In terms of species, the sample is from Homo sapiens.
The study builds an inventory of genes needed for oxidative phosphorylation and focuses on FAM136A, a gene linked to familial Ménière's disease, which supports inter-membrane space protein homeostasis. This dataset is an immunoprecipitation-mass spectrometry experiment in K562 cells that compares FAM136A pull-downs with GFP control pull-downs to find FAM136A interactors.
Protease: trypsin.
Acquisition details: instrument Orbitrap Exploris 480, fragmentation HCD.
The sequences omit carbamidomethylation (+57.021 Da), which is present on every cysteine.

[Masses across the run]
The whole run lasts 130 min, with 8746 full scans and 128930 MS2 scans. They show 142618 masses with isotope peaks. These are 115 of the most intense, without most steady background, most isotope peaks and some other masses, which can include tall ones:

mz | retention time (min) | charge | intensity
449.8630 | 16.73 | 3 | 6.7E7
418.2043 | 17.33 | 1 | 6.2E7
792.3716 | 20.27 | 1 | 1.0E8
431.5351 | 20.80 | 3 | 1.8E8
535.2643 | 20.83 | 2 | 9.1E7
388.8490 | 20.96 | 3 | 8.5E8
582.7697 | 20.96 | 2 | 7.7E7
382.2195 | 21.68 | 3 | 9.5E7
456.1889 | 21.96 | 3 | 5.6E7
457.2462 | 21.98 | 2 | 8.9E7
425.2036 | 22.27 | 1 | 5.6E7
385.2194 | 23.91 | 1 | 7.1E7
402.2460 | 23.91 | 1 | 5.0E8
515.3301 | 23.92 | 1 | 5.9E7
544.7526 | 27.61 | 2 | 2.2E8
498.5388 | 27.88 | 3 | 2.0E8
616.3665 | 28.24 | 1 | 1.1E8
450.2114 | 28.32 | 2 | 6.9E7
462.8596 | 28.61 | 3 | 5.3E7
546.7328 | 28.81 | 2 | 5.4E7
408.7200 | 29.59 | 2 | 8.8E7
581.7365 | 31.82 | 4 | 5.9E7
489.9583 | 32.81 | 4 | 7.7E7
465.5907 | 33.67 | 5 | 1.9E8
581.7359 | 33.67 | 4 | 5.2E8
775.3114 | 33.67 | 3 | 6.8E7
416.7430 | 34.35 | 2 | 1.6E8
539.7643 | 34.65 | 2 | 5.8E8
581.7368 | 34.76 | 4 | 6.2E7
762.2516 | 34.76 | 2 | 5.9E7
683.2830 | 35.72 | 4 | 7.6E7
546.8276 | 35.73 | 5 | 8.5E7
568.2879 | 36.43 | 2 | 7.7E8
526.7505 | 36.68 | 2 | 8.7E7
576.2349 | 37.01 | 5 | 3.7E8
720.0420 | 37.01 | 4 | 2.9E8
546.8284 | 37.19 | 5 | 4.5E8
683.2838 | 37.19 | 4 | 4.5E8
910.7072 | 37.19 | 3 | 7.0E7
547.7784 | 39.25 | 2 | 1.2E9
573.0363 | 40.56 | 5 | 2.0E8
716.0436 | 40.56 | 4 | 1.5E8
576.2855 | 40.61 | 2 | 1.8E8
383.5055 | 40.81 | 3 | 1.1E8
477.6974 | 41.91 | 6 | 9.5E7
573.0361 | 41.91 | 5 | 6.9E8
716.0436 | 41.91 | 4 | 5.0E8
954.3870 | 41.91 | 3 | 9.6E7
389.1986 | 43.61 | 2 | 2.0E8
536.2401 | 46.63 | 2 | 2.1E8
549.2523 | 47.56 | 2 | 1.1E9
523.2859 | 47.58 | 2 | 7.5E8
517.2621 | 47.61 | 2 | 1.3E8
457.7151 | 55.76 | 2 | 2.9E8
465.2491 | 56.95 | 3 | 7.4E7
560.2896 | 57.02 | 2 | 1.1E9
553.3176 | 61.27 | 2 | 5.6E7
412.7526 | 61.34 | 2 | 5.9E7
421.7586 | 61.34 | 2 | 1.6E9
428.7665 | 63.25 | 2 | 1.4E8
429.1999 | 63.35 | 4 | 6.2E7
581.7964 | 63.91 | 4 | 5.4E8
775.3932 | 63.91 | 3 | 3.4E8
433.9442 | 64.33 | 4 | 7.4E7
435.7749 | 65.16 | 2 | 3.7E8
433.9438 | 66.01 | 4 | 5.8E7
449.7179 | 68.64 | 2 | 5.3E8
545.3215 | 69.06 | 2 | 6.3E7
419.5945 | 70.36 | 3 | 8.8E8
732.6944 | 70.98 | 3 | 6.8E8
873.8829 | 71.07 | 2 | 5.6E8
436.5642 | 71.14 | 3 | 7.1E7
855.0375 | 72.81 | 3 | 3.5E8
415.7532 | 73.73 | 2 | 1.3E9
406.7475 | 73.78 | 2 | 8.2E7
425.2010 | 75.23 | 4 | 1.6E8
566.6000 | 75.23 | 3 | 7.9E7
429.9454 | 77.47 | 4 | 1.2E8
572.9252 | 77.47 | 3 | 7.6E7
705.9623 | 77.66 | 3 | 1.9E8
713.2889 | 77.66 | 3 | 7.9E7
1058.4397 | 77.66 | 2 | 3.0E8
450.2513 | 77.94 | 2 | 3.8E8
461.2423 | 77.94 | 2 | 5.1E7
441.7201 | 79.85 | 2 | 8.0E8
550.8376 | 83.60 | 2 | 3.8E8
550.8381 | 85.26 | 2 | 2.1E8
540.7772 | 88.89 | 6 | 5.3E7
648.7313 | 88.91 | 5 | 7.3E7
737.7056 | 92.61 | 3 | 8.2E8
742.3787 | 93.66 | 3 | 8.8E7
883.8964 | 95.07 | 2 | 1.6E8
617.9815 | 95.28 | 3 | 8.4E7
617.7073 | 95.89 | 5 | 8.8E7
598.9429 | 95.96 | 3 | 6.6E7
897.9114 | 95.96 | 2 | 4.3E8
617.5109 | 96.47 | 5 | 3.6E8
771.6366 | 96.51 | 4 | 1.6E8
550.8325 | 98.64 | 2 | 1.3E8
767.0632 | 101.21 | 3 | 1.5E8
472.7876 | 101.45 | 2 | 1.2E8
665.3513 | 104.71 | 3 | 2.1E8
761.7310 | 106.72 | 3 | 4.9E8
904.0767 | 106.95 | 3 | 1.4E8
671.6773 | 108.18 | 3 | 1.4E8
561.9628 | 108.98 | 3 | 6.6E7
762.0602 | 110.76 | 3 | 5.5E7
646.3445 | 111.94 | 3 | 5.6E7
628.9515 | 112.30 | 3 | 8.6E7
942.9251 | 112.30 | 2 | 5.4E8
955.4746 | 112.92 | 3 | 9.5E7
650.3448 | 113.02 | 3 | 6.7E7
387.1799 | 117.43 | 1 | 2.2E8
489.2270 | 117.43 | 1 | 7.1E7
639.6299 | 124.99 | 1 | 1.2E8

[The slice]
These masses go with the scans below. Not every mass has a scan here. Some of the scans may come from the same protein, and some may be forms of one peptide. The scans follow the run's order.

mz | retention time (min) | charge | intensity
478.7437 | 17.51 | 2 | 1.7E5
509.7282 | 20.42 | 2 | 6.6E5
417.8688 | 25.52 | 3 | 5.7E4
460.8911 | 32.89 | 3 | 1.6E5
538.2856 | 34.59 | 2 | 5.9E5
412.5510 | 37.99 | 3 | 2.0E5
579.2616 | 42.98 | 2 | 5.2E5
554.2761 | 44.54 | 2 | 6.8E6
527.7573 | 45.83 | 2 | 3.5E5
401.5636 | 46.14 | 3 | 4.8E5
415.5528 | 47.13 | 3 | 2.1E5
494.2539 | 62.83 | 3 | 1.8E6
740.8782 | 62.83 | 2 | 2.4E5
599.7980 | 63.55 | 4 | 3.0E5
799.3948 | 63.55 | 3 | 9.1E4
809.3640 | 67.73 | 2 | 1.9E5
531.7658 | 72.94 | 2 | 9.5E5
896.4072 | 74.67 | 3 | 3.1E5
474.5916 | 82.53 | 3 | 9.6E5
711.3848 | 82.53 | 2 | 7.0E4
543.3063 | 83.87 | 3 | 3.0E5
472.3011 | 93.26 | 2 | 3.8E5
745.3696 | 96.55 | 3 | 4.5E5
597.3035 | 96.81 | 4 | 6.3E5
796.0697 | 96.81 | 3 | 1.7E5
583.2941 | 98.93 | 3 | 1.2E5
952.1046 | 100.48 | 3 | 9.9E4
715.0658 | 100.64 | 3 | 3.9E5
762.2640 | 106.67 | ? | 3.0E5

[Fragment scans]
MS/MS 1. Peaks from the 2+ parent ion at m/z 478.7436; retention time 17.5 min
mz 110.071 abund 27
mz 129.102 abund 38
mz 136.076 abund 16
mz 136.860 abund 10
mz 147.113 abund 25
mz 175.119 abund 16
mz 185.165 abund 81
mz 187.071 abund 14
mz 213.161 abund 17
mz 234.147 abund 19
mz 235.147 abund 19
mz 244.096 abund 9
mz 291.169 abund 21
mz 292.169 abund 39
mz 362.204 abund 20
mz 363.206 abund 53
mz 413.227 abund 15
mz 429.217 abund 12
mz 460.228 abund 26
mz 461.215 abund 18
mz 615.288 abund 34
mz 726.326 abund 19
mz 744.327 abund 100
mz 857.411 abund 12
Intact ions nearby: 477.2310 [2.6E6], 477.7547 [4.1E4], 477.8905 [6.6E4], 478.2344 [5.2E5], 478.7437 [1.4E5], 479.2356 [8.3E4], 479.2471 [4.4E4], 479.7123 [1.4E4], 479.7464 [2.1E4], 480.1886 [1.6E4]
Ions assigned:
110.071 → immonium H
175.119 → y1
185.165 → a2
213.161 → b2
413.227 → y3
429.217 → y7++
615.288 → y5
726.326 → y6-H2O
744.327 → y6
857.411 → y7
Peptide matches:
- VIESDTHR - near certain, 98%

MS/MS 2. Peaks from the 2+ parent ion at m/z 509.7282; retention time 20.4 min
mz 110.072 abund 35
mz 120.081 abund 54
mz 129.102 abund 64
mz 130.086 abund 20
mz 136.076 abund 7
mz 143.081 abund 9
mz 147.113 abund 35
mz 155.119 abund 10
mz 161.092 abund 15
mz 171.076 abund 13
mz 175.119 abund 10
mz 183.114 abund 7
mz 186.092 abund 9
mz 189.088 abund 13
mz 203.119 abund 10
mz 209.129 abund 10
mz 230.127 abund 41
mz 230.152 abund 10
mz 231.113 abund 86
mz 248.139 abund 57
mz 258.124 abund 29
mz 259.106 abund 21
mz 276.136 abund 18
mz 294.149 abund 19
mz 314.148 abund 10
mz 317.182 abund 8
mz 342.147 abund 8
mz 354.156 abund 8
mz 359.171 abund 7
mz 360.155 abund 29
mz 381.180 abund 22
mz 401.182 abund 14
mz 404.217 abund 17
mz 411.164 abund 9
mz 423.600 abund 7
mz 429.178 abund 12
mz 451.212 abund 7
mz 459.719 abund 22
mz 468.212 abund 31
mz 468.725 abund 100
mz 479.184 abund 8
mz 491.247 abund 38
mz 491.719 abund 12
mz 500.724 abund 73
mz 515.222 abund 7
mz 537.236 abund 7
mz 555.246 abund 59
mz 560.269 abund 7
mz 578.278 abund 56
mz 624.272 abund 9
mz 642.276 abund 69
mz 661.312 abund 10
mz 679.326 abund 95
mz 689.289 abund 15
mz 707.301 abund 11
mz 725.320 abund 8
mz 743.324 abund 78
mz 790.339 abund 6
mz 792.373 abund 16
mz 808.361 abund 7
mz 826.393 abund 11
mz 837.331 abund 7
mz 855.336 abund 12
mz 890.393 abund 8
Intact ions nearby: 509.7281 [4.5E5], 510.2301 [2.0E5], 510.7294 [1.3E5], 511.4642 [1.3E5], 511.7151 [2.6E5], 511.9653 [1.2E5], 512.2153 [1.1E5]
Ions assigned:
120.081 → immonium F
129.102 → y1-H2O
130.086 → y1-NH3
147.113 → y1
161.092 → int. TS-CO
171.076 → int. TS-H2O
189.088 → int. TS
248.139 → a2
258.124 → b2-H2O
259.106 → b2-NH3
276.136 → b2
294.149 → y2
317.182 → y3-CH4SO
359.171 → b3-H2O
360.155 → b3-NH3
381.180 → y3
404.217 → y4-CH4SO
468.212 → y4
491.247 → y5-CH4SO
500.724 → p-H2O++
537.236 → y5-H2O
555.246 → y5
578.278 → y6-CH4SO
624.272 → y6-H2O
642.276 → y6
679.326 → y7-CH4SO
707.301 → b7-H2O
743.324 → y7
826.393 → y8-CH4SO
890.393 → y8
Peptide matches:
- QFTSSSSM(ox)K - near certain, 99%

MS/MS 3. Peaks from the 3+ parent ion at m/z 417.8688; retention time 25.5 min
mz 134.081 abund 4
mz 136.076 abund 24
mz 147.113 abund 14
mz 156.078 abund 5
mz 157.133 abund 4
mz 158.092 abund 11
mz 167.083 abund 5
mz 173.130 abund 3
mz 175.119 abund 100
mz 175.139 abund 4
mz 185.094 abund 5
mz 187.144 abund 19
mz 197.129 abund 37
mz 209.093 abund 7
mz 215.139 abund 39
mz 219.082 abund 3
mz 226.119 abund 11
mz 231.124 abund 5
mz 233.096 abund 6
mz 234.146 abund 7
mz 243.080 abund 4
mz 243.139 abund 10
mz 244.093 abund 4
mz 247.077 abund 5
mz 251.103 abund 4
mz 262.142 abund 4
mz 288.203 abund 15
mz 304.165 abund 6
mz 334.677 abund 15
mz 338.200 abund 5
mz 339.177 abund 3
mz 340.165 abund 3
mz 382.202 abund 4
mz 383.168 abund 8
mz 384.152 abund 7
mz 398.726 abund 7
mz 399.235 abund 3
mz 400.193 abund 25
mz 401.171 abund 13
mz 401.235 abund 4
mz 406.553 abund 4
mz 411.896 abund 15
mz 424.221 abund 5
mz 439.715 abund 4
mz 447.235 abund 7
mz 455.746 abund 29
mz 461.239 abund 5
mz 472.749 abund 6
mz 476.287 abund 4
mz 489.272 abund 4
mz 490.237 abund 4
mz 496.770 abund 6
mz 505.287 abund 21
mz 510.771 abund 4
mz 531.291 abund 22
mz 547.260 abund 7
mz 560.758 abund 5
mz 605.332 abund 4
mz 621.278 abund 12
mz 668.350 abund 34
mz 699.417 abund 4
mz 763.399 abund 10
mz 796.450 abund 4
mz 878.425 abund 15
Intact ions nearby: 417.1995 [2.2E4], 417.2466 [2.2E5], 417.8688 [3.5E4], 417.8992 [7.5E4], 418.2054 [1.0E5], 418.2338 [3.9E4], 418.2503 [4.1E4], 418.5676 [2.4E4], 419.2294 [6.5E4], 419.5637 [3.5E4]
Ions assigned:
147.113 → y1
215.139 → a2
234.146 → y2
243.139 → b2
382.202 → y7++
439.715 → y8++
476.287 → y4
560.758 → y10-H2O++
605.332 → y5
763.399 → y7
878.425 → y8
Peptide matches:
- IEMDGTENKSK - near certain, 99%

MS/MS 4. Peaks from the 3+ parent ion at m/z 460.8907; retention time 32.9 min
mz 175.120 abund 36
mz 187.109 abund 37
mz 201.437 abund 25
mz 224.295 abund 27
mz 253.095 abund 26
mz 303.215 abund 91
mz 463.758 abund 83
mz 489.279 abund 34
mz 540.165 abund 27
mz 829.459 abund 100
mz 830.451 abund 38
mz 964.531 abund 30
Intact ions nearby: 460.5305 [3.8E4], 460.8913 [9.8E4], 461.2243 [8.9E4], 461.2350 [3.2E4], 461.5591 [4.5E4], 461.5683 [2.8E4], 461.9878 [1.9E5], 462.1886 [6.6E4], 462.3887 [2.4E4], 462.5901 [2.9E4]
Ions assigned:
175.120 → y1
187.109 → int. SV
303.215 → y2
463.758 → y9++
489.279 → y4
829.459 → y8
Peptide matches:
- YGM(ox)SPPGSVADKR - very likely, 90%

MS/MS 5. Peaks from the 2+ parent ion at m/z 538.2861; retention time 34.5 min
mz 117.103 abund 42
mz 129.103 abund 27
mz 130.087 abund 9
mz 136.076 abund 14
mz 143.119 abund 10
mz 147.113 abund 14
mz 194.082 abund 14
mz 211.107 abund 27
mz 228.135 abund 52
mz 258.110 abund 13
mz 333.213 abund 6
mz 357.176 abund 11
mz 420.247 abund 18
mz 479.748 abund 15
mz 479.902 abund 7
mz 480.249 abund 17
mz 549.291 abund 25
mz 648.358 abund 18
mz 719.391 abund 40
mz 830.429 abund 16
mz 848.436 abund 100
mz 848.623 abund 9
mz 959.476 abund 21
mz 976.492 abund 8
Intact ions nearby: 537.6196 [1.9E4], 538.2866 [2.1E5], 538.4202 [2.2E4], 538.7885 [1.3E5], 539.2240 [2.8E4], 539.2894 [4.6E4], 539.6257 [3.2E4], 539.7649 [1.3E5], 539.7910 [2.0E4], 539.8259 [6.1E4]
Ions assigned:
129.103 → y1-H2O
130.087 → y1-NH3
147.113 → y1
211.107 → b2-NH3
228.135 → b2
357.176 → b3
549.291 → y5
648.358 → y6
719.391 → y7
830.429 → y8-H2O
848.436 → y8
Peptide matches:
- NLEAVDISSK - near certain, 99%

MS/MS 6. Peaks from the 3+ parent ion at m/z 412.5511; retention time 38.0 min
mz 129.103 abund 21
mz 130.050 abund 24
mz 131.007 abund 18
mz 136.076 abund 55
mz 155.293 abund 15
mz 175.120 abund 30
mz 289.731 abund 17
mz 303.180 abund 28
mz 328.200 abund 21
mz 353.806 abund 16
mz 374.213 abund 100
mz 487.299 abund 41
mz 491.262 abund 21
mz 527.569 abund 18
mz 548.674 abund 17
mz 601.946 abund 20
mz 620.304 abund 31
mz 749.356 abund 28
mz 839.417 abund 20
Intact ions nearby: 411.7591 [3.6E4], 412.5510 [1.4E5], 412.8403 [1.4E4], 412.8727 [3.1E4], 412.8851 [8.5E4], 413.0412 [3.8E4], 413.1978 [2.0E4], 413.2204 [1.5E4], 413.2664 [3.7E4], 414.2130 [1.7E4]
Ions assigned:
136.076 → immonium Y
175.120 → y1
303.180 → y2
328.200 → b3
374.213 → y3
487.299 → y4
491.262 → b4
620.304 → b5
749.356 → b6
Peptide matches:
- KAQYEEIAQR - near certain, 99%

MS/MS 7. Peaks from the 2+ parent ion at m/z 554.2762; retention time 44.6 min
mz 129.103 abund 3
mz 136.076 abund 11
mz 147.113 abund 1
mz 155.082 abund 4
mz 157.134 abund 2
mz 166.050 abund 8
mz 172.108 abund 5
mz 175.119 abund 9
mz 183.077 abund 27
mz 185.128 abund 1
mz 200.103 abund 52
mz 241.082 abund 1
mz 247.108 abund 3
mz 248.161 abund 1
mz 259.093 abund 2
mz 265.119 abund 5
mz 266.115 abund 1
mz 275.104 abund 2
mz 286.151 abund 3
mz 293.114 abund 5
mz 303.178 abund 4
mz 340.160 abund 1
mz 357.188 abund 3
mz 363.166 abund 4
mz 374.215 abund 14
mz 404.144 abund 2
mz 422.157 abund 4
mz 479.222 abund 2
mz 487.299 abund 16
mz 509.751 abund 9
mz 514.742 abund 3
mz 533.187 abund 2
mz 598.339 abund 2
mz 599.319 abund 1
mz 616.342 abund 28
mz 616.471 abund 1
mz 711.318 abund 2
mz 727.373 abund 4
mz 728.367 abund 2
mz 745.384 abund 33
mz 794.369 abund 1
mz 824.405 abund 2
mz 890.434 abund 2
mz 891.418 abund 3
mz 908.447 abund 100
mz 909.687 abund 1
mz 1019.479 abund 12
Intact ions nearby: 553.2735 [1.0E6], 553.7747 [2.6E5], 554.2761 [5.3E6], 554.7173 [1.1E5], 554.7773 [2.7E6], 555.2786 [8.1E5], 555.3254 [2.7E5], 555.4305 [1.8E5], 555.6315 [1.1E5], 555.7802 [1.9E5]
Against scan 6, this peptide measures about 128.09 Da lighter. The peaks in common include scan 6's y1, y2, y3 and y4. Moved by the same mass: scan 6's b3 to 200.103 (b2 here), b4 to 363.166 (b3 here).
Ions assigned:
136.076 → immonium Y
157.134 → int. IA-CO
172.108 → a2
175.119 → y1
183.077 → b2-NH3
185.128 → int. IA
200.103 → b2
241.082 → int. EE-H2O
259.093 → int. EE
265.119 → int. YE-CO
275.104 → int. YE-H2O
286.151 → y2-NH3
293.114 → int. YE
303.178 → y2
357.188 → y3-NH3
363.166 → b3
374.215 → y3
404.144 → int. YEE-H2O
422.157 → int. YEE
487.299 → y4
509.751 → y8-H2O++
599.319 → y5-NH3
616.342 → y5
727.373 → y6-H2O
745.384 → y6
890.434 → y7-H2O
891.418 → y7-NH3
908.447 → y7
1019.479 → y8-NH3
Peptide matches:
- AQYEEIAQR - near certain, 99%

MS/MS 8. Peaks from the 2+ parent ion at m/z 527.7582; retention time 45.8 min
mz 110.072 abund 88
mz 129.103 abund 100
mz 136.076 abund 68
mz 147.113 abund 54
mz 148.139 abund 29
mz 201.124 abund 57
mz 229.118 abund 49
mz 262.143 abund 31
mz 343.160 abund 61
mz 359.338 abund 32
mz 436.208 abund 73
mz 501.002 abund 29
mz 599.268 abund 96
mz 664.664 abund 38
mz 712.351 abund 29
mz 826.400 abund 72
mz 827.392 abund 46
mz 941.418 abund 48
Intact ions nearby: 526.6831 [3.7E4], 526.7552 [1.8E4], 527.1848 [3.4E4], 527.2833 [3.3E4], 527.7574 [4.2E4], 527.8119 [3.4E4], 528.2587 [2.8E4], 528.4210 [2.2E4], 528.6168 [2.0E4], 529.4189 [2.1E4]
Ions assigned:
129.103 → y1-H2O
136.076 → immonium Y
147.113 → y1
201.124 → a2
229.118 → b2
262.143 → y2
343.160 → b3
436.208 → y4
599.268 → y5
712.351 → y6
826.400 → y7
941.418 → y8
Peptide matches:
- LDNIYSSDK - near certain, 99%

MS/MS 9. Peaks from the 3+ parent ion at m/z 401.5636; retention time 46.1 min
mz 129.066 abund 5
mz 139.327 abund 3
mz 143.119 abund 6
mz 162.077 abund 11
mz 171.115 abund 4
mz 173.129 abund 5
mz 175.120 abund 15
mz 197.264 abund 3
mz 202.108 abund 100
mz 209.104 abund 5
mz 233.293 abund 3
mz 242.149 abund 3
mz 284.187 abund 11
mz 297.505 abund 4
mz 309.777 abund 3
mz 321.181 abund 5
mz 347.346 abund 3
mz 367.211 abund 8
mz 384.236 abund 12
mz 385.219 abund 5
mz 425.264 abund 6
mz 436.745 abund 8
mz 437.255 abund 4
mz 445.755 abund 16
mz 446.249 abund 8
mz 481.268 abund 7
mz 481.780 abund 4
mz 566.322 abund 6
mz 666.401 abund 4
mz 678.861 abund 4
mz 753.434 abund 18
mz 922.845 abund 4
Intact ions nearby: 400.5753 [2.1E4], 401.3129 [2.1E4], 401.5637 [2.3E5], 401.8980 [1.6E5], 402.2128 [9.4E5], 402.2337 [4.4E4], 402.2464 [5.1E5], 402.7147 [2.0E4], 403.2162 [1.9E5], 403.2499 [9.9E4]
Ions assigned:
129.066 → b2
175.120 → y1
242.149 → b3
321.181 → y8+++
425.264 → y3
436.745 → y7-H2O++
445.755 → y7++
481.268 → y8++
566.322 → y10++
666.401 → y5
753.434 → y6
Peptide matches:
- AGLAHSLQHLR - near certain, 99%

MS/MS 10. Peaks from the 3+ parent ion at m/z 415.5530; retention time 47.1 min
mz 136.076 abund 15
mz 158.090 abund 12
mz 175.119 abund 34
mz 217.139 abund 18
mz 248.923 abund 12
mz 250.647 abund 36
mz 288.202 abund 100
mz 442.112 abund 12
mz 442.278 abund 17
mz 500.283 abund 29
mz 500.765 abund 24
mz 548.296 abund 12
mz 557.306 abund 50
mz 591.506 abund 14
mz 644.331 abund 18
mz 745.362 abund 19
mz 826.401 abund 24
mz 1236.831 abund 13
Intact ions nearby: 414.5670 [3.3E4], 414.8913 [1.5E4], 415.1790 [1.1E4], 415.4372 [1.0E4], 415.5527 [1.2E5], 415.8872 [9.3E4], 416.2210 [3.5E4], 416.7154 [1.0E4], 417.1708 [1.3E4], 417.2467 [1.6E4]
Ions assigned:
158.090 → y1-NH3
175.119 → y1
217.139 → a2
250.647 → y4++
288.202 → y2
500.283 → y4
500.765 → y9++
548.296 → y10-H2O++
557.306 → y5
644.331 → y6
745.362 → b7
826.401 → y8-H2O
Peptide matches:
- MIRAESGPDLR - near certain, 99%

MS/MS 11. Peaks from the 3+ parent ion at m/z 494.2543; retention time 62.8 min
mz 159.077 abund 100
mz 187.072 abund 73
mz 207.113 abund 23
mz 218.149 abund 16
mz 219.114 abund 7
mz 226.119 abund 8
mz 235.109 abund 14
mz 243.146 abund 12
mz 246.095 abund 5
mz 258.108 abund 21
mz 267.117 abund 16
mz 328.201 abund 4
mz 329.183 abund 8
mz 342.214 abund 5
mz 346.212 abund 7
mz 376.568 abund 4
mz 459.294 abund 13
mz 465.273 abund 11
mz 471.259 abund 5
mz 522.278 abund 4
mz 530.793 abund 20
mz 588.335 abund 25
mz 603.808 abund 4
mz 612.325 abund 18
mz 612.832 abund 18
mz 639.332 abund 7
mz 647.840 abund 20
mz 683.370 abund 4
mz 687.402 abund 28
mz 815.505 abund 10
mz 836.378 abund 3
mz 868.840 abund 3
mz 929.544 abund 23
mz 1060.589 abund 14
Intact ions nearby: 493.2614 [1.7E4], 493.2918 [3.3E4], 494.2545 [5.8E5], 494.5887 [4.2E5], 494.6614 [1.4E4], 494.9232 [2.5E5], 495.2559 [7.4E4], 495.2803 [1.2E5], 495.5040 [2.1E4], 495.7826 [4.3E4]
Ions assigned:
159.077 → a2
187.072 → b2
207.113 → int. AY-CO
218.149 → y2
235.109 → int. AY
243.146 → int. NK
258.108 → b3
329.183 → y3-NH3
342.214 → int. NKV
346.212 → y3
459.294 → y4
465.273 → y8++
471.259 → int. NKVE
522.278 → y9-NH3++
530.793 → y9++
588.335 → y5
603.808 → y10-NH3++
612.325 → y10++
612.832 → y10++ 13C
639.332 → y11-NH3++
647.840 → y11++
683.370 → y12++
687.402 → y6
815.505 → y7
929.544 → y8
1060.589 → y9
Peptide matches:
- DAAYMNKVELQAK - near certain, 99%

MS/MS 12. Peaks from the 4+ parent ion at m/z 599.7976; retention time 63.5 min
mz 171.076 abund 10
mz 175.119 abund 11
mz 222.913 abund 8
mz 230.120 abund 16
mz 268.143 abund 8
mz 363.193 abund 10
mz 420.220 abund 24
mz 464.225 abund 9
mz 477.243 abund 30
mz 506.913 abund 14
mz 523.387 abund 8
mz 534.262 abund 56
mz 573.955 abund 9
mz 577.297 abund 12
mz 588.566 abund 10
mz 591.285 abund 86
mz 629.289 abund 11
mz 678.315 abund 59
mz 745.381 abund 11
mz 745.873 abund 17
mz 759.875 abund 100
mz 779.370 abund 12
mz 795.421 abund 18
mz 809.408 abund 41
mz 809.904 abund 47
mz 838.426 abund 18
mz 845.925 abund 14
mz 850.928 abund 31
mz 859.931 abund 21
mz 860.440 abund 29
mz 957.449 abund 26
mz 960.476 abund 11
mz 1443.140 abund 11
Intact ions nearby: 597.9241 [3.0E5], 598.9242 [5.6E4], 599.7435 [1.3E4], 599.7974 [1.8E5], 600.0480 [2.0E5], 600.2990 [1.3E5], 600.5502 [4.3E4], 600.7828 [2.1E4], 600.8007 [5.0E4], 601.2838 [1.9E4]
Ions assigned:
175.119 → y1
230.120 → y5-H2O++
363.193 → y3
420.220 → y4
477.243 → y5
506.913 → b13+++
534.262 → y6
591.285 → y7
678.315 → y8
759.875 → b13++
779.370 → y9
809.408 → b14++
809.904 → b14++ 13C
845.925 → y17-H2O++
850.928 → b15-H2O++
859.931 → b15++
860.440 → b15++ 13C
957.449 → b9
960.476 → b18++
Peptide matches:
- MIRAESGPDLRYEVTSGGGGTSR - very likely, 90%

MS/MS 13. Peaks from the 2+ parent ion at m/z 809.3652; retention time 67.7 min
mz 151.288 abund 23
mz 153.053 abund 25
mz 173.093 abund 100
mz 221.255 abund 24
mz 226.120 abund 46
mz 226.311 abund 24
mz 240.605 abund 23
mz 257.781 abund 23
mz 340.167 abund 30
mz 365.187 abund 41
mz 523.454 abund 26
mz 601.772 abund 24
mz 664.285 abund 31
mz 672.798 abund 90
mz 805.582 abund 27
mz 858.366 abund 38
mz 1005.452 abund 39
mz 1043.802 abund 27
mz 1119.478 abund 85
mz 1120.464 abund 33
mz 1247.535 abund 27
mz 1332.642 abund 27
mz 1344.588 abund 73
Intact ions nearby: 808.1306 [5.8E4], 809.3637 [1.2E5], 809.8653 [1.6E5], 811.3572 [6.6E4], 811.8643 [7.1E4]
Ions assigned:
173.093 → b2
226.120 → int. PQ
365.187 → y3
664.285 → y11-NH3++
672.798 → y11++
858.366 → y7
1119.478 → y9
1247.535 → y10
1344.588 → y11
Peptide matches:
- TATPQNFSNYESMK - near certain, 99%

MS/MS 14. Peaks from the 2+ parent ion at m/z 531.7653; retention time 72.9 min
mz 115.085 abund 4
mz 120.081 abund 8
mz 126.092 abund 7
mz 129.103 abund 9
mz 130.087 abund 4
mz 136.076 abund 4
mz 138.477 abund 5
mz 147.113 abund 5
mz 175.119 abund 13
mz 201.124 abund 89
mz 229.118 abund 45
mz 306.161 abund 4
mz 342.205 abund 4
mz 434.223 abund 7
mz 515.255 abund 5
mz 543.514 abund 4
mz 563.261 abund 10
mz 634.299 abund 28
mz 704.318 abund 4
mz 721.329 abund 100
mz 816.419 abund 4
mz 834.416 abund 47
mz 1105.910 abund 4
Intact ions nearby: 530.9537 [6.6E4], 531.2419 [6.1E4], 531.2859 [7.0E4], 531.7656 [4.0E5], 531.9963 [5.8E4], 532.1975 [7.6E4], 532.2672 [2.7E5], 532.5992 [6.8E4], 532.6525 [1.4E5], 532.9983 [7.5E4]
Ions assigned:
175.119 → y1
201.124 → a2
229.118 → b2
306.161 → y2
342.205 → b3
434.223 → y3
563.261 → y4
634.299 → y5
721.329 → y6
834.416 → y7
Peptide matches:
- DLLSAEQMR - near certain, 99%

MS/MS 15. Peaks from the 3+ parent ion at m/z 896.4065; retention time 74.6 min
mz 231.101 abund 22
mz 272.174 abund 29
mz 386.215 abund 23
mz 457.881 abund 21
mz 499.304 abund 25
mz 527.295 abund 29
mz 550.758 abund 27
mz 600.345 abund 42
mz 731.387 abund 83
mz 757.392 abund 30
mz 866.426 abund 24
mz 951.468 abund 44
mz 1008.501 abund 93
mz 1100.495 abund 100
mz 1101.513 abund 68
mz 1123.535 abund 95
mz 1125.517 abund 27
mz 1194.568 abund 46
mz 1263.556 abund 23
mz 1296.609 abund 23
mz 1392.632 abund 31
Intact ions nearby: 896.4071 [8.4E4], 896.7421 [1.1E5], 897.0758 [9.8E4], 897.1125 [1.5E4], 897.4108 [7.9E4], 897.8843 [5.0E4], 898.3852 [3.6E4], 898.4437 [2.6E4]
Ions assigned:
272.174 → y2
386.215 → y3
499.304 → y4
527.295 → b4
550.758 → b9++
600.345 → y5
731.387 → y6
757.392 → b6
951.468 → y8
1008.501 → y9
1100.495 → b9
1123.535 → y10
1194.568 → y11
1263.556 → b10
1392.632 → b11
Peptide matches:
- RQLEETNNDYETADGGYMTLNPR - near certain, 99%

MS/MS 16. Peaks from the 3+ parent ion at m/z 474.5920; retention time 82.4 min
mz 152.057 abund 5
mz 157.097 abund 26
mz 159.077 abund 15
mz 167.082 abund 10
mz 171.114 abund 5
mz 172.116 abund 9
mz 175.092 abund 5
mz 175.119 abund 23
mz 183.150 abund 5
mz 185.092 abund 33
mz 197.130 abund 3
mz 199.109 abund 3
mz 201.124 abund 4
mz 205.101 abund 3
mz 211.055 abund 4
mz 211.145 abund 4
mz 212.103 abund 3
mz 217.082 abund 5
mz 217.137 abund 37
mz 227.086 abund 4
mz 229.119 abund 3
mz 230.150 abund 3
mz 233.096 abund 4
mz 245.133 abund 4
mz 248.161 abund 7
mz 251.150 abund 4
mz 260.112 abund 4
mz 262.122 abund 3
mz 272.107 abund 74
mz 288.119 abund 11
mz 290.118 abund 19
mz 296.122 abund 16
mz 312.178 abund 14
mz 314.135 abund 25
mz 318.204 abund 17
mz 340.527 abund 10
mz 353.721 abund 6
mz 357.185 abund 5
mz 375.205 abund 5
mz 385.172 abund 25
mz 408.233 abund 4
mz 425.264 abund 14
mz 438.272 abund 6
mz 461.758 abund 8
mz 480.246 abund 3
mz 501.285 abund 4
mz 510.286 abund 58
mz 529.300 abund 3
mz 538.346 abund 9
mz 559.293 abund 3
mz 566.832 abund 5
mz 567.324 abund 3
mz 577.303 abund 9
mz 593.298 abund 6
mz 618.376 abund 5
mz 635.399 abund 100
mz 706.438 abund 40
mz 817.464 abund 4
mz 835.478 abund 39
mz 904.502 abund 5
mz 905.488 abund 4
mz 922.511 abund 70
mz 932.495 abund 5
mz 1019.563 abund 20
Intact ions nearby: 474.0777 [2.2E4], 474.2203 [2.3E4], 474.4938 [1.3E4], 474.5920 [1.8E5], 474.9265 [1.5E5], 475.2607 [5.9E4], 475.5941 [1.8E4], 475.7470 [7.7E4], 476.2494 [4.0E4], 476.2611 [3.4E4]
Ions assigned:
157.097 → int. PS-CO
159.077 → b2
167.082 → int. PS-H2O
175.119 → y1
183.150 → int. IP-CO
185.092 → int. PS
205.101 → int. TM-CO
211.145 → int. IP
217.082 → int. SE
217.137 → int. MI-CO
233.096 → int. TM
245.133 → int. MI
251.150 → int. LH
262.122 → a3
272.107 → b3-H2O
288.119 → int. SEA
290.118 → b3
296.122 → int. PSE-H2O
312.178 → y2
314.135 → int. PSE
318.204 → y5++
353.721 → y6++
385.172 → int. PSEA
408.233 → y3-NH3
425.264 → y3
461.758 → y8++
501.285 → y9-H2O++
510.286 → y9++
538.346 → y4
566.832 → y10++
618.376 → y5-NH3
635.399 → y5
706.438 → y6
817.464 → y7-H2O
835.478 → y7
904.502 → y8-H2O
905.488 → y8-NH3
922.511 → y8
1019.563 → y9
Peptide matches:
- GTMIPSEAPLLHR - near certain, 99%

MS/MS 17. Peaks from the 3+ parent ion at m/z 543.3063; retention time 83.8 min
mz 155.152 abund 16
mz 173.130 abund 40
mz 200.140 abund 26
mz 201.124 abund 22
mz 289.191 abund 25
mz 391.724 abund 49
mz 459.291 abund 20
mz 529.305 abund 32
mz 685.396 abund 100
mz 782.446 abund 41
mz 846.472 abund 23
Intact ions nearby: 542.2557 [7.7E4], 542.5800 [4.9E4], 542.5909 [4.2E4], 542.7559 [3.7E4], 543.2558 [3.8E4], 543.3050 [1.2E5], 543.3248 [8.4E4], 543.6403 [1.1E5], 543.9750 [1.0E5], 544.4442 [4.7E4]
Ions assigned:
173.130 → a2
200.140 → y2-H2O
201.124 → b2
289.191 → y3
391.724 → y8++
459.291 → y5
685.396 → y7
782.446 → y8
846.472 → b8
Peptide matches:
- LSLAKFDAPPEAVAAK - very likely, 90%

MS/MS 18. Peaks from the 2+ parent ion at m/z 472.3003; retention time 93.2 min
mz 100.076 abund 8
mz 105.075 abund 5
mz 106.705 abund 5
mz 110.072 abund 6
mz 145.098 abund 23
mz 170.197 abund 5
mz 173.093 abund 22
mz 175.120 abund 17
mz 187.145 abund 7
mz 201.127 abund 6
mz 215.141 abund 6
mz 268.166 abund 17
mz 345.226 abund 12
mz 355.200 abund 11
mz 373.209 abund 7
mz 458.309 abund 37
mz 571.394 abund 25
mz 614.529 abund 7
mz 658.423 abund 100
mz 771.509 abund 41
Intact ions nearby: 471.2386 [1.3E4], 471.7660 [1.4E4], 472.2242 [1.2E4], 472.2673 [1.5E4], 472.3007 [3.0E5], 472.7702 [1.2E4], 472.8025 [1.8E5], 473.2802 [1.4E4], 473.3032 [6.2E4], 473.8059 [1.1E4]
Ions assigned:
145.098 → a2
173.093 → b2
175.120 → y1
187.145 → int. TL-CO
215.141 → int. TL
268.166 → b3-H2O
345.226 → y3
355.200 → b4-H2O
373.209 → b4
458.309 → y4
571.394 → y5
658.423 → y6
771.509 → y7
Peptide matches:
- ATLSILAVR - near certain, 99%

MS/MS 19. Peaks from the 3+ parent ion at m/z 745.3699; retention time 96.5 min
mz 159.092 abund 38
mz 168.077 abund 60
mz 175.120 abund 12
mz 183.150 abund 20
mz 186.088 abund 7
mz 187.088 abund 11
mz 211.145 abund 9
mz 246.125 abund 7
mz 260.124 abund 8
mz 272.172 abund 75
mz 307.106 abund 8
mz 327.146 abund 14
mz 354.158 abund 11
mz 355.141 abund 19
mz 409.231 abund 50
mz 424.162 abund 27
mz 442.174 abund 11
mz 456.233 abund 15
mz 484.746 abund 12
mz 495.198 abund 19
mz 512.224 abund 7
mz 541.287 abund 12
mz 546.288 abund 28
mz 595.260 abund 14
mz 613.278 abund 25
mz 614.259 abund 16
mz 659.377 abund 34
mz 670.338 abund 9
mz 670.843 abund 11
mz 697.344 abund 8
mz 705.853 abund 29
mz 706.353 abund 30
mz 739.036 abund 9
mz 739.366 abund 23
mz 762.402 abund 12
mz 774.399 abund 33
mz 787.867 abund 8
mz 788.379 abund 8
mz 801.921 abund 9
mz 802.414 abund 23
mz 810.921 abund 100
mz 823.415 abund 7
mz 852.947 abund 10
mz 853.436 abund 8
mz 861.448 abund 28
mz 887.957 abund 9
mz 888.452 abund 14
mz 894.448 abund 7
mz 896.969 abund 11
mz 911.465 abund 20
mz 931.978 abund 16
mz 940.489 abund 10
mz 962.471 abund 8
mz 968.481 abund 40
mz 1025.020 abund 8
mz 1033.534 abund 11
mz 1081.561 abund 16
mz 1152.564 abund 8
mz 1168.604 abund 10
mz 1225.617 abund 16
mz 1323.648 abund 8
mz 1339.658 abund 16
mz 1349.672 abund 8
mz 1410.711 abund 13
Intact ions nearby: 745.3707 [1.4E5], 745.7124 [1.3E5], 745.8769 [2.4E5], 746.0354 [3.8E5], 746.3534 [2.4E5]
Ions assigned: no assignments
Peptide matches: unknown

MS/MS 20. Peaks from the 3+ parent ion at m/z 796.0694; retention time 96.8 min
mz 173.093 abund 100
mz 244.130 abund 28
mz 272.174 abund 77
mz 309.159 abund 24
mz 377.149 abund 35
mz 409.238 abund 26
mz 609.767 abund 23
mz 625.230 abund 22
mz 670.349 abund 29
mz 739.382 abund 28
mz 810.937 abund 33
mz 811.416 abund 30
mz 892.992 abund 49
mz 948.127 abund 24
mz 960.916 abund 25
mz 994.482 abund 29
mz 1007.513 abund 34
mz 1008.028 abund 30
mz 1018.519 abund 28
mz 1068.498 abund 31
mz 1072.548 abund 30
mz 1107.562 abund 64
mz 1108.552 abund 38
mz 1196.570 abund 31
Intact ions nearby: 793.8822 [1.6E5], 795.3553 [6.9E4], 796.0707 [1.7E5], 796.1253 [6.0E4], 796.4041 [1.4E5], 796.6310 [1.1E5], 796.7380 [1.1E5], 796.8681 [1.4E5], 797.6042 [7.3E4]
Ions assigned:
173.093 → b2
244.130 → b3
377.149 → int. NDF
739.382 → y6
810.937 → y14-NH3++
892.992 → y15++
1007.513 → y17++
1068.498 → y9
1107.562 → y19++
Peptide matches:
- TAAENDFVTLKKDVDNAYMIK - very likely, 90%

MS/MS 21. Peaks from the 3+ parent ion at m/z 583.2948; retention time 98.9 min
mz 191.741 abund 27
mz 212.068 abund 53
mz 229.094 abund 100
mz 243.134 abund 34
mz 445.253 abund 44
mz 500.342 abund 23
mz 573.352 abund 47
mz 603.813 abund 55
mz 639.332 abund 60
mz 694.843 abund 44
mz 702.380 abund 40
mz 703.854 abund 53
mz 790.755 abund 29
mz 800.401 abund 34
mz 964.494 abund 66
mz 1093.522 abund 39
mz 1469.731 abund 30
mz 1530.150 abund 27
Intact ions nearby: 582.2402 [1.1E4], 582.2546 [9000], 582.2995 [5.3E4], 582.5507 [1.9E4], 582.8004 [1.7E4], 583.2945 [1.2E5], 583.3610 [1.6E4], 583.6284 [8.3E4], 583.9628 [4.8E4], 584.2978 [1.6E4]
Ions assigned:
212.068 → b2-NH3
229.094 → b2
243.134 → int. LE
445.253 → y5
573.352 → y6
603.813 → y11++
639.332 → y12++
694.843 → y13-H2O++
703.854 → y13++
964.494 → y9
1093.522 → y10
Peptide matches:
- NNLEALEDFEKAAGAR - near certain, 99%

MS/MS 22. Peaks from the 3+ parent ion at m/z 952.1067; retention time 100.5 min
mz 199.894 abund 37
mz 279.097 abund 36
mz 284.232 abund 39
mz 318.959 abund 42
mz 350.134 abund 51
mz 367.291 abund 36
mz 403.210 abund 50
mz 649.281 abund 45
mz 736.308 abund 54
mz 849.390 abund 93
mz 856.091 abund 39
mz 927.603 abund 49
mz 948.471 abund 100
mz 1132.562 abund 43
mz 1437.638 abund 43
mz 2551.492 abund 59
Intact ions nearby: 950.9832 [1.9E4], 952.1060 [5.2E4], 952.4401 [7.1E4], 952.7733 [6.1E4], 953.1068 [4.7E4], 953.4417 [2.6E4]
Ions assigned:
279.097 → b2
350.134 → b3
403.210 → y3
649.281 → y5
736.308 → y6
849.390 → y7
948.471 → y8
1437.638 → y13
Peptide matches:
- YDAELSQMQTHISDTSVVLSMDNNR - very likely, 90%

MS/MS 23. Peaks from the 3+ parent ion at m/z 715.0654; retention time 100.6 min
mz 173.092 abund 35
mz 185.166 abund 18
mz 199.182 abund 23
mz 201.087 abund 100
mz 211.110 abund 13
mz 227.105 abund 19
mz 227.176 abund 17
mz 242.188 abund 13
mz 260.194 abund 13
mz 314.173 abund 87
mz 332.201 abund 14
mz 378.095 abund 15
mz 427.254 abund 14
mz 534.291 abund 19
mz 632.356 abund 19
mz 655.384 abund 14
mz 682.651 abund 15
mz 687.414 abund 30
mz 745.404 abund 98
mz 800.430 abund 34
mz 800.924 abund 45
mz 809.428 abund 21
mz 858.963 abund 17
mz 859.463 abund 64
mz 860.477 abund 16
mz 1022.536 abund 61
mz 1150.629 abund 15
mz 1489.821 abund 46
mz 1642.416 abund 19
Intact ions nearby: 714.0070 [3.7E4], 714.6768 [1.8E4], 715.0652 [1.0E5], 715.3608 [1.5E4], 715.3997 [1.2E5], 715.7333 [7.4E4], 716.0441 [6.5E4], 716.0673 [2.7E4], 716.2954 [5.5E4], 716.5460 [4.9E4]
Ions assigned:
173.092 → a2
199.182 → int. LI-CO
201.087 → b2
227.176 → int. LI
242.188 → int. LK
314.173 → b3
427.254 → b4
534.291 → int. ELKY
632.356 → y11++
687.414 → y6
745.404 → y13++
800.430 → y14-H2O++
800.924 → y14-NH3++
809.428 → y14++
858.963 → y15++
859.463 → y8
1022.536 → y9
1150.629 → y10
1489.821 → y13
Peptide matches:
- AELIVQPELKYGDGIQLTR - near certain, 99%

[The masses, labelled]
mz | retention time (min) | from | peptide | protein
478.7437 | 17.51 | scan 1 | VIESDTHR | NGRN
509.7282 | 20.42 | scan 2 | QFTSSSSM(ox)K | KRT14 (or a close relative)
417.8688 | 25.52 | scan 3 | IEMDGTENKSK | ENO1
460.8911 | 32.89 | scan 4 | YGM(ox)SPPGSVADKR | MRPL24
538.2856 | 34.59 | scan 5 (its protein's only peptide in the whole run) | NLEAVDISSK | ZNF611 (or a close relative) (rests on one peptide)
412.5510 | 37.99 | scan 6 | KAQYEEIAQR | KRT2 (or a close relative)
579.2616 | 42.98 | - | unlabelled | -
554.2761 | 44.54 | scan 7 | AQYEEIAQR | KRT2 (or a close relative)
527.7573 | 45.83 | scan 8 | LDNIYSSDK | APOB
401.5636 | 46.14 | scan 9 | AGLAHSLQHLR | NGRN
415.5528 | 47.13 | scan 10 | MIRAESGPDLR | DSP
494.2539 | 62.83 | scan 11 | DAAYMNKVELQAK | KRT6C (or a close relative)
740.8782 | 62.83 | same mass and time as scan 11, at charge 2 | DAAYMNKVELQAK | KRT6C (or a close relative)
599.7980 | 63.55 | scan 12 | MIRAESGPDLRYEVTSGGGGTSR | DSP
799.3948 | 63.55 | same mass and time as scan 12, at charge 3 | MIRAESGPDLRYEVTSGGGGTSR | DSP
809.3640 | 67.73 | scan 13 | TATPQNFSNYESMK | ACSM3
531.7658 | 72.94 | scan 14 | DLLSAEQMR | KRT77 (or a close relative)
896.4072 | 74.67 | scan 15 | RQLEETNNDYETADGGYMTLNPR | FCGR2A
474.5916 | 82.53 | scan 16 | GTMIPSEAPLLHR | MRPL24
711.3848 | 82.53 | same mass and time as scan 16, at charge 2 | GTMIPSEAPLLHR | MRPL24
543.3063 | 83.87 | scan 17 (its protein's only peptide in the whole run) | LSLAKFDAPPEAVAAK | SCGB1D2 (rests on one peptide)
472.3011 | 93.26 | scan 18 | ATLSILAVR | ATP23
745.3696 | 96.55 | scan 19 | unlabelled | -
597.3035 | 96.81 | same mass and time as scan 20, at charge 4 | TAAENDFVTLKKDVDNAYMIK | KRT2 (or a close relative)
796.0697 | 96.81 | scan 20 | TAAENDFVTLKKDVDNAYMIK | KRT2 (or a close relative)
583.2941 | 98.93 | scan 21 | NNLEALEDFEKAAGAR | LCN1 (or a close relative)
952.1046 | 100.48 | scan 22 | YDAELSQMQTHISDTSVVLSMDNNR | KRT6C (or a close relative)
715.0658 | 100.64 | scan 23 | AELIVQPELKYGDGIQLTR | DSP
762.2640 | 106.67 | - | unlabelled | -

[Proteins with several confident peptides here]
- Scans 1 and 9: 2 peptides of Neugrin (NGRN, Q9NPE2). These scans cover residues 144-154 and 193-200 of its 291 residues.
- Scans 4 and 16: 2 peptides of Large ribosomal subunit protein uL24m (MRPL24, Q96A35). These scans cover residues 21-33 and 106-118 of its 216 residues.
- Scans 6, 7 and 20: 3 peptides of Keratin, type II cytoskeletal 2 epidermal (KRT2, P35908). These scans cover residues 276-296 and 353-362 of its 639 residues. 2 of the peptides could also come from a close relative.
- Scans 10, 12 and 23: 3 peptides of Desmoplakin (DSP, P15924). These scans cover residues 17-39 and 85-103 of its 2871 residues.
- Scans 11 and 22: 2 peptides of Keratin, type II cytoskeletal 6C (KRT6C, P48668). These scans cover residues 275-287 and 302-326 of its 564 residues. Each could also come from a close relative.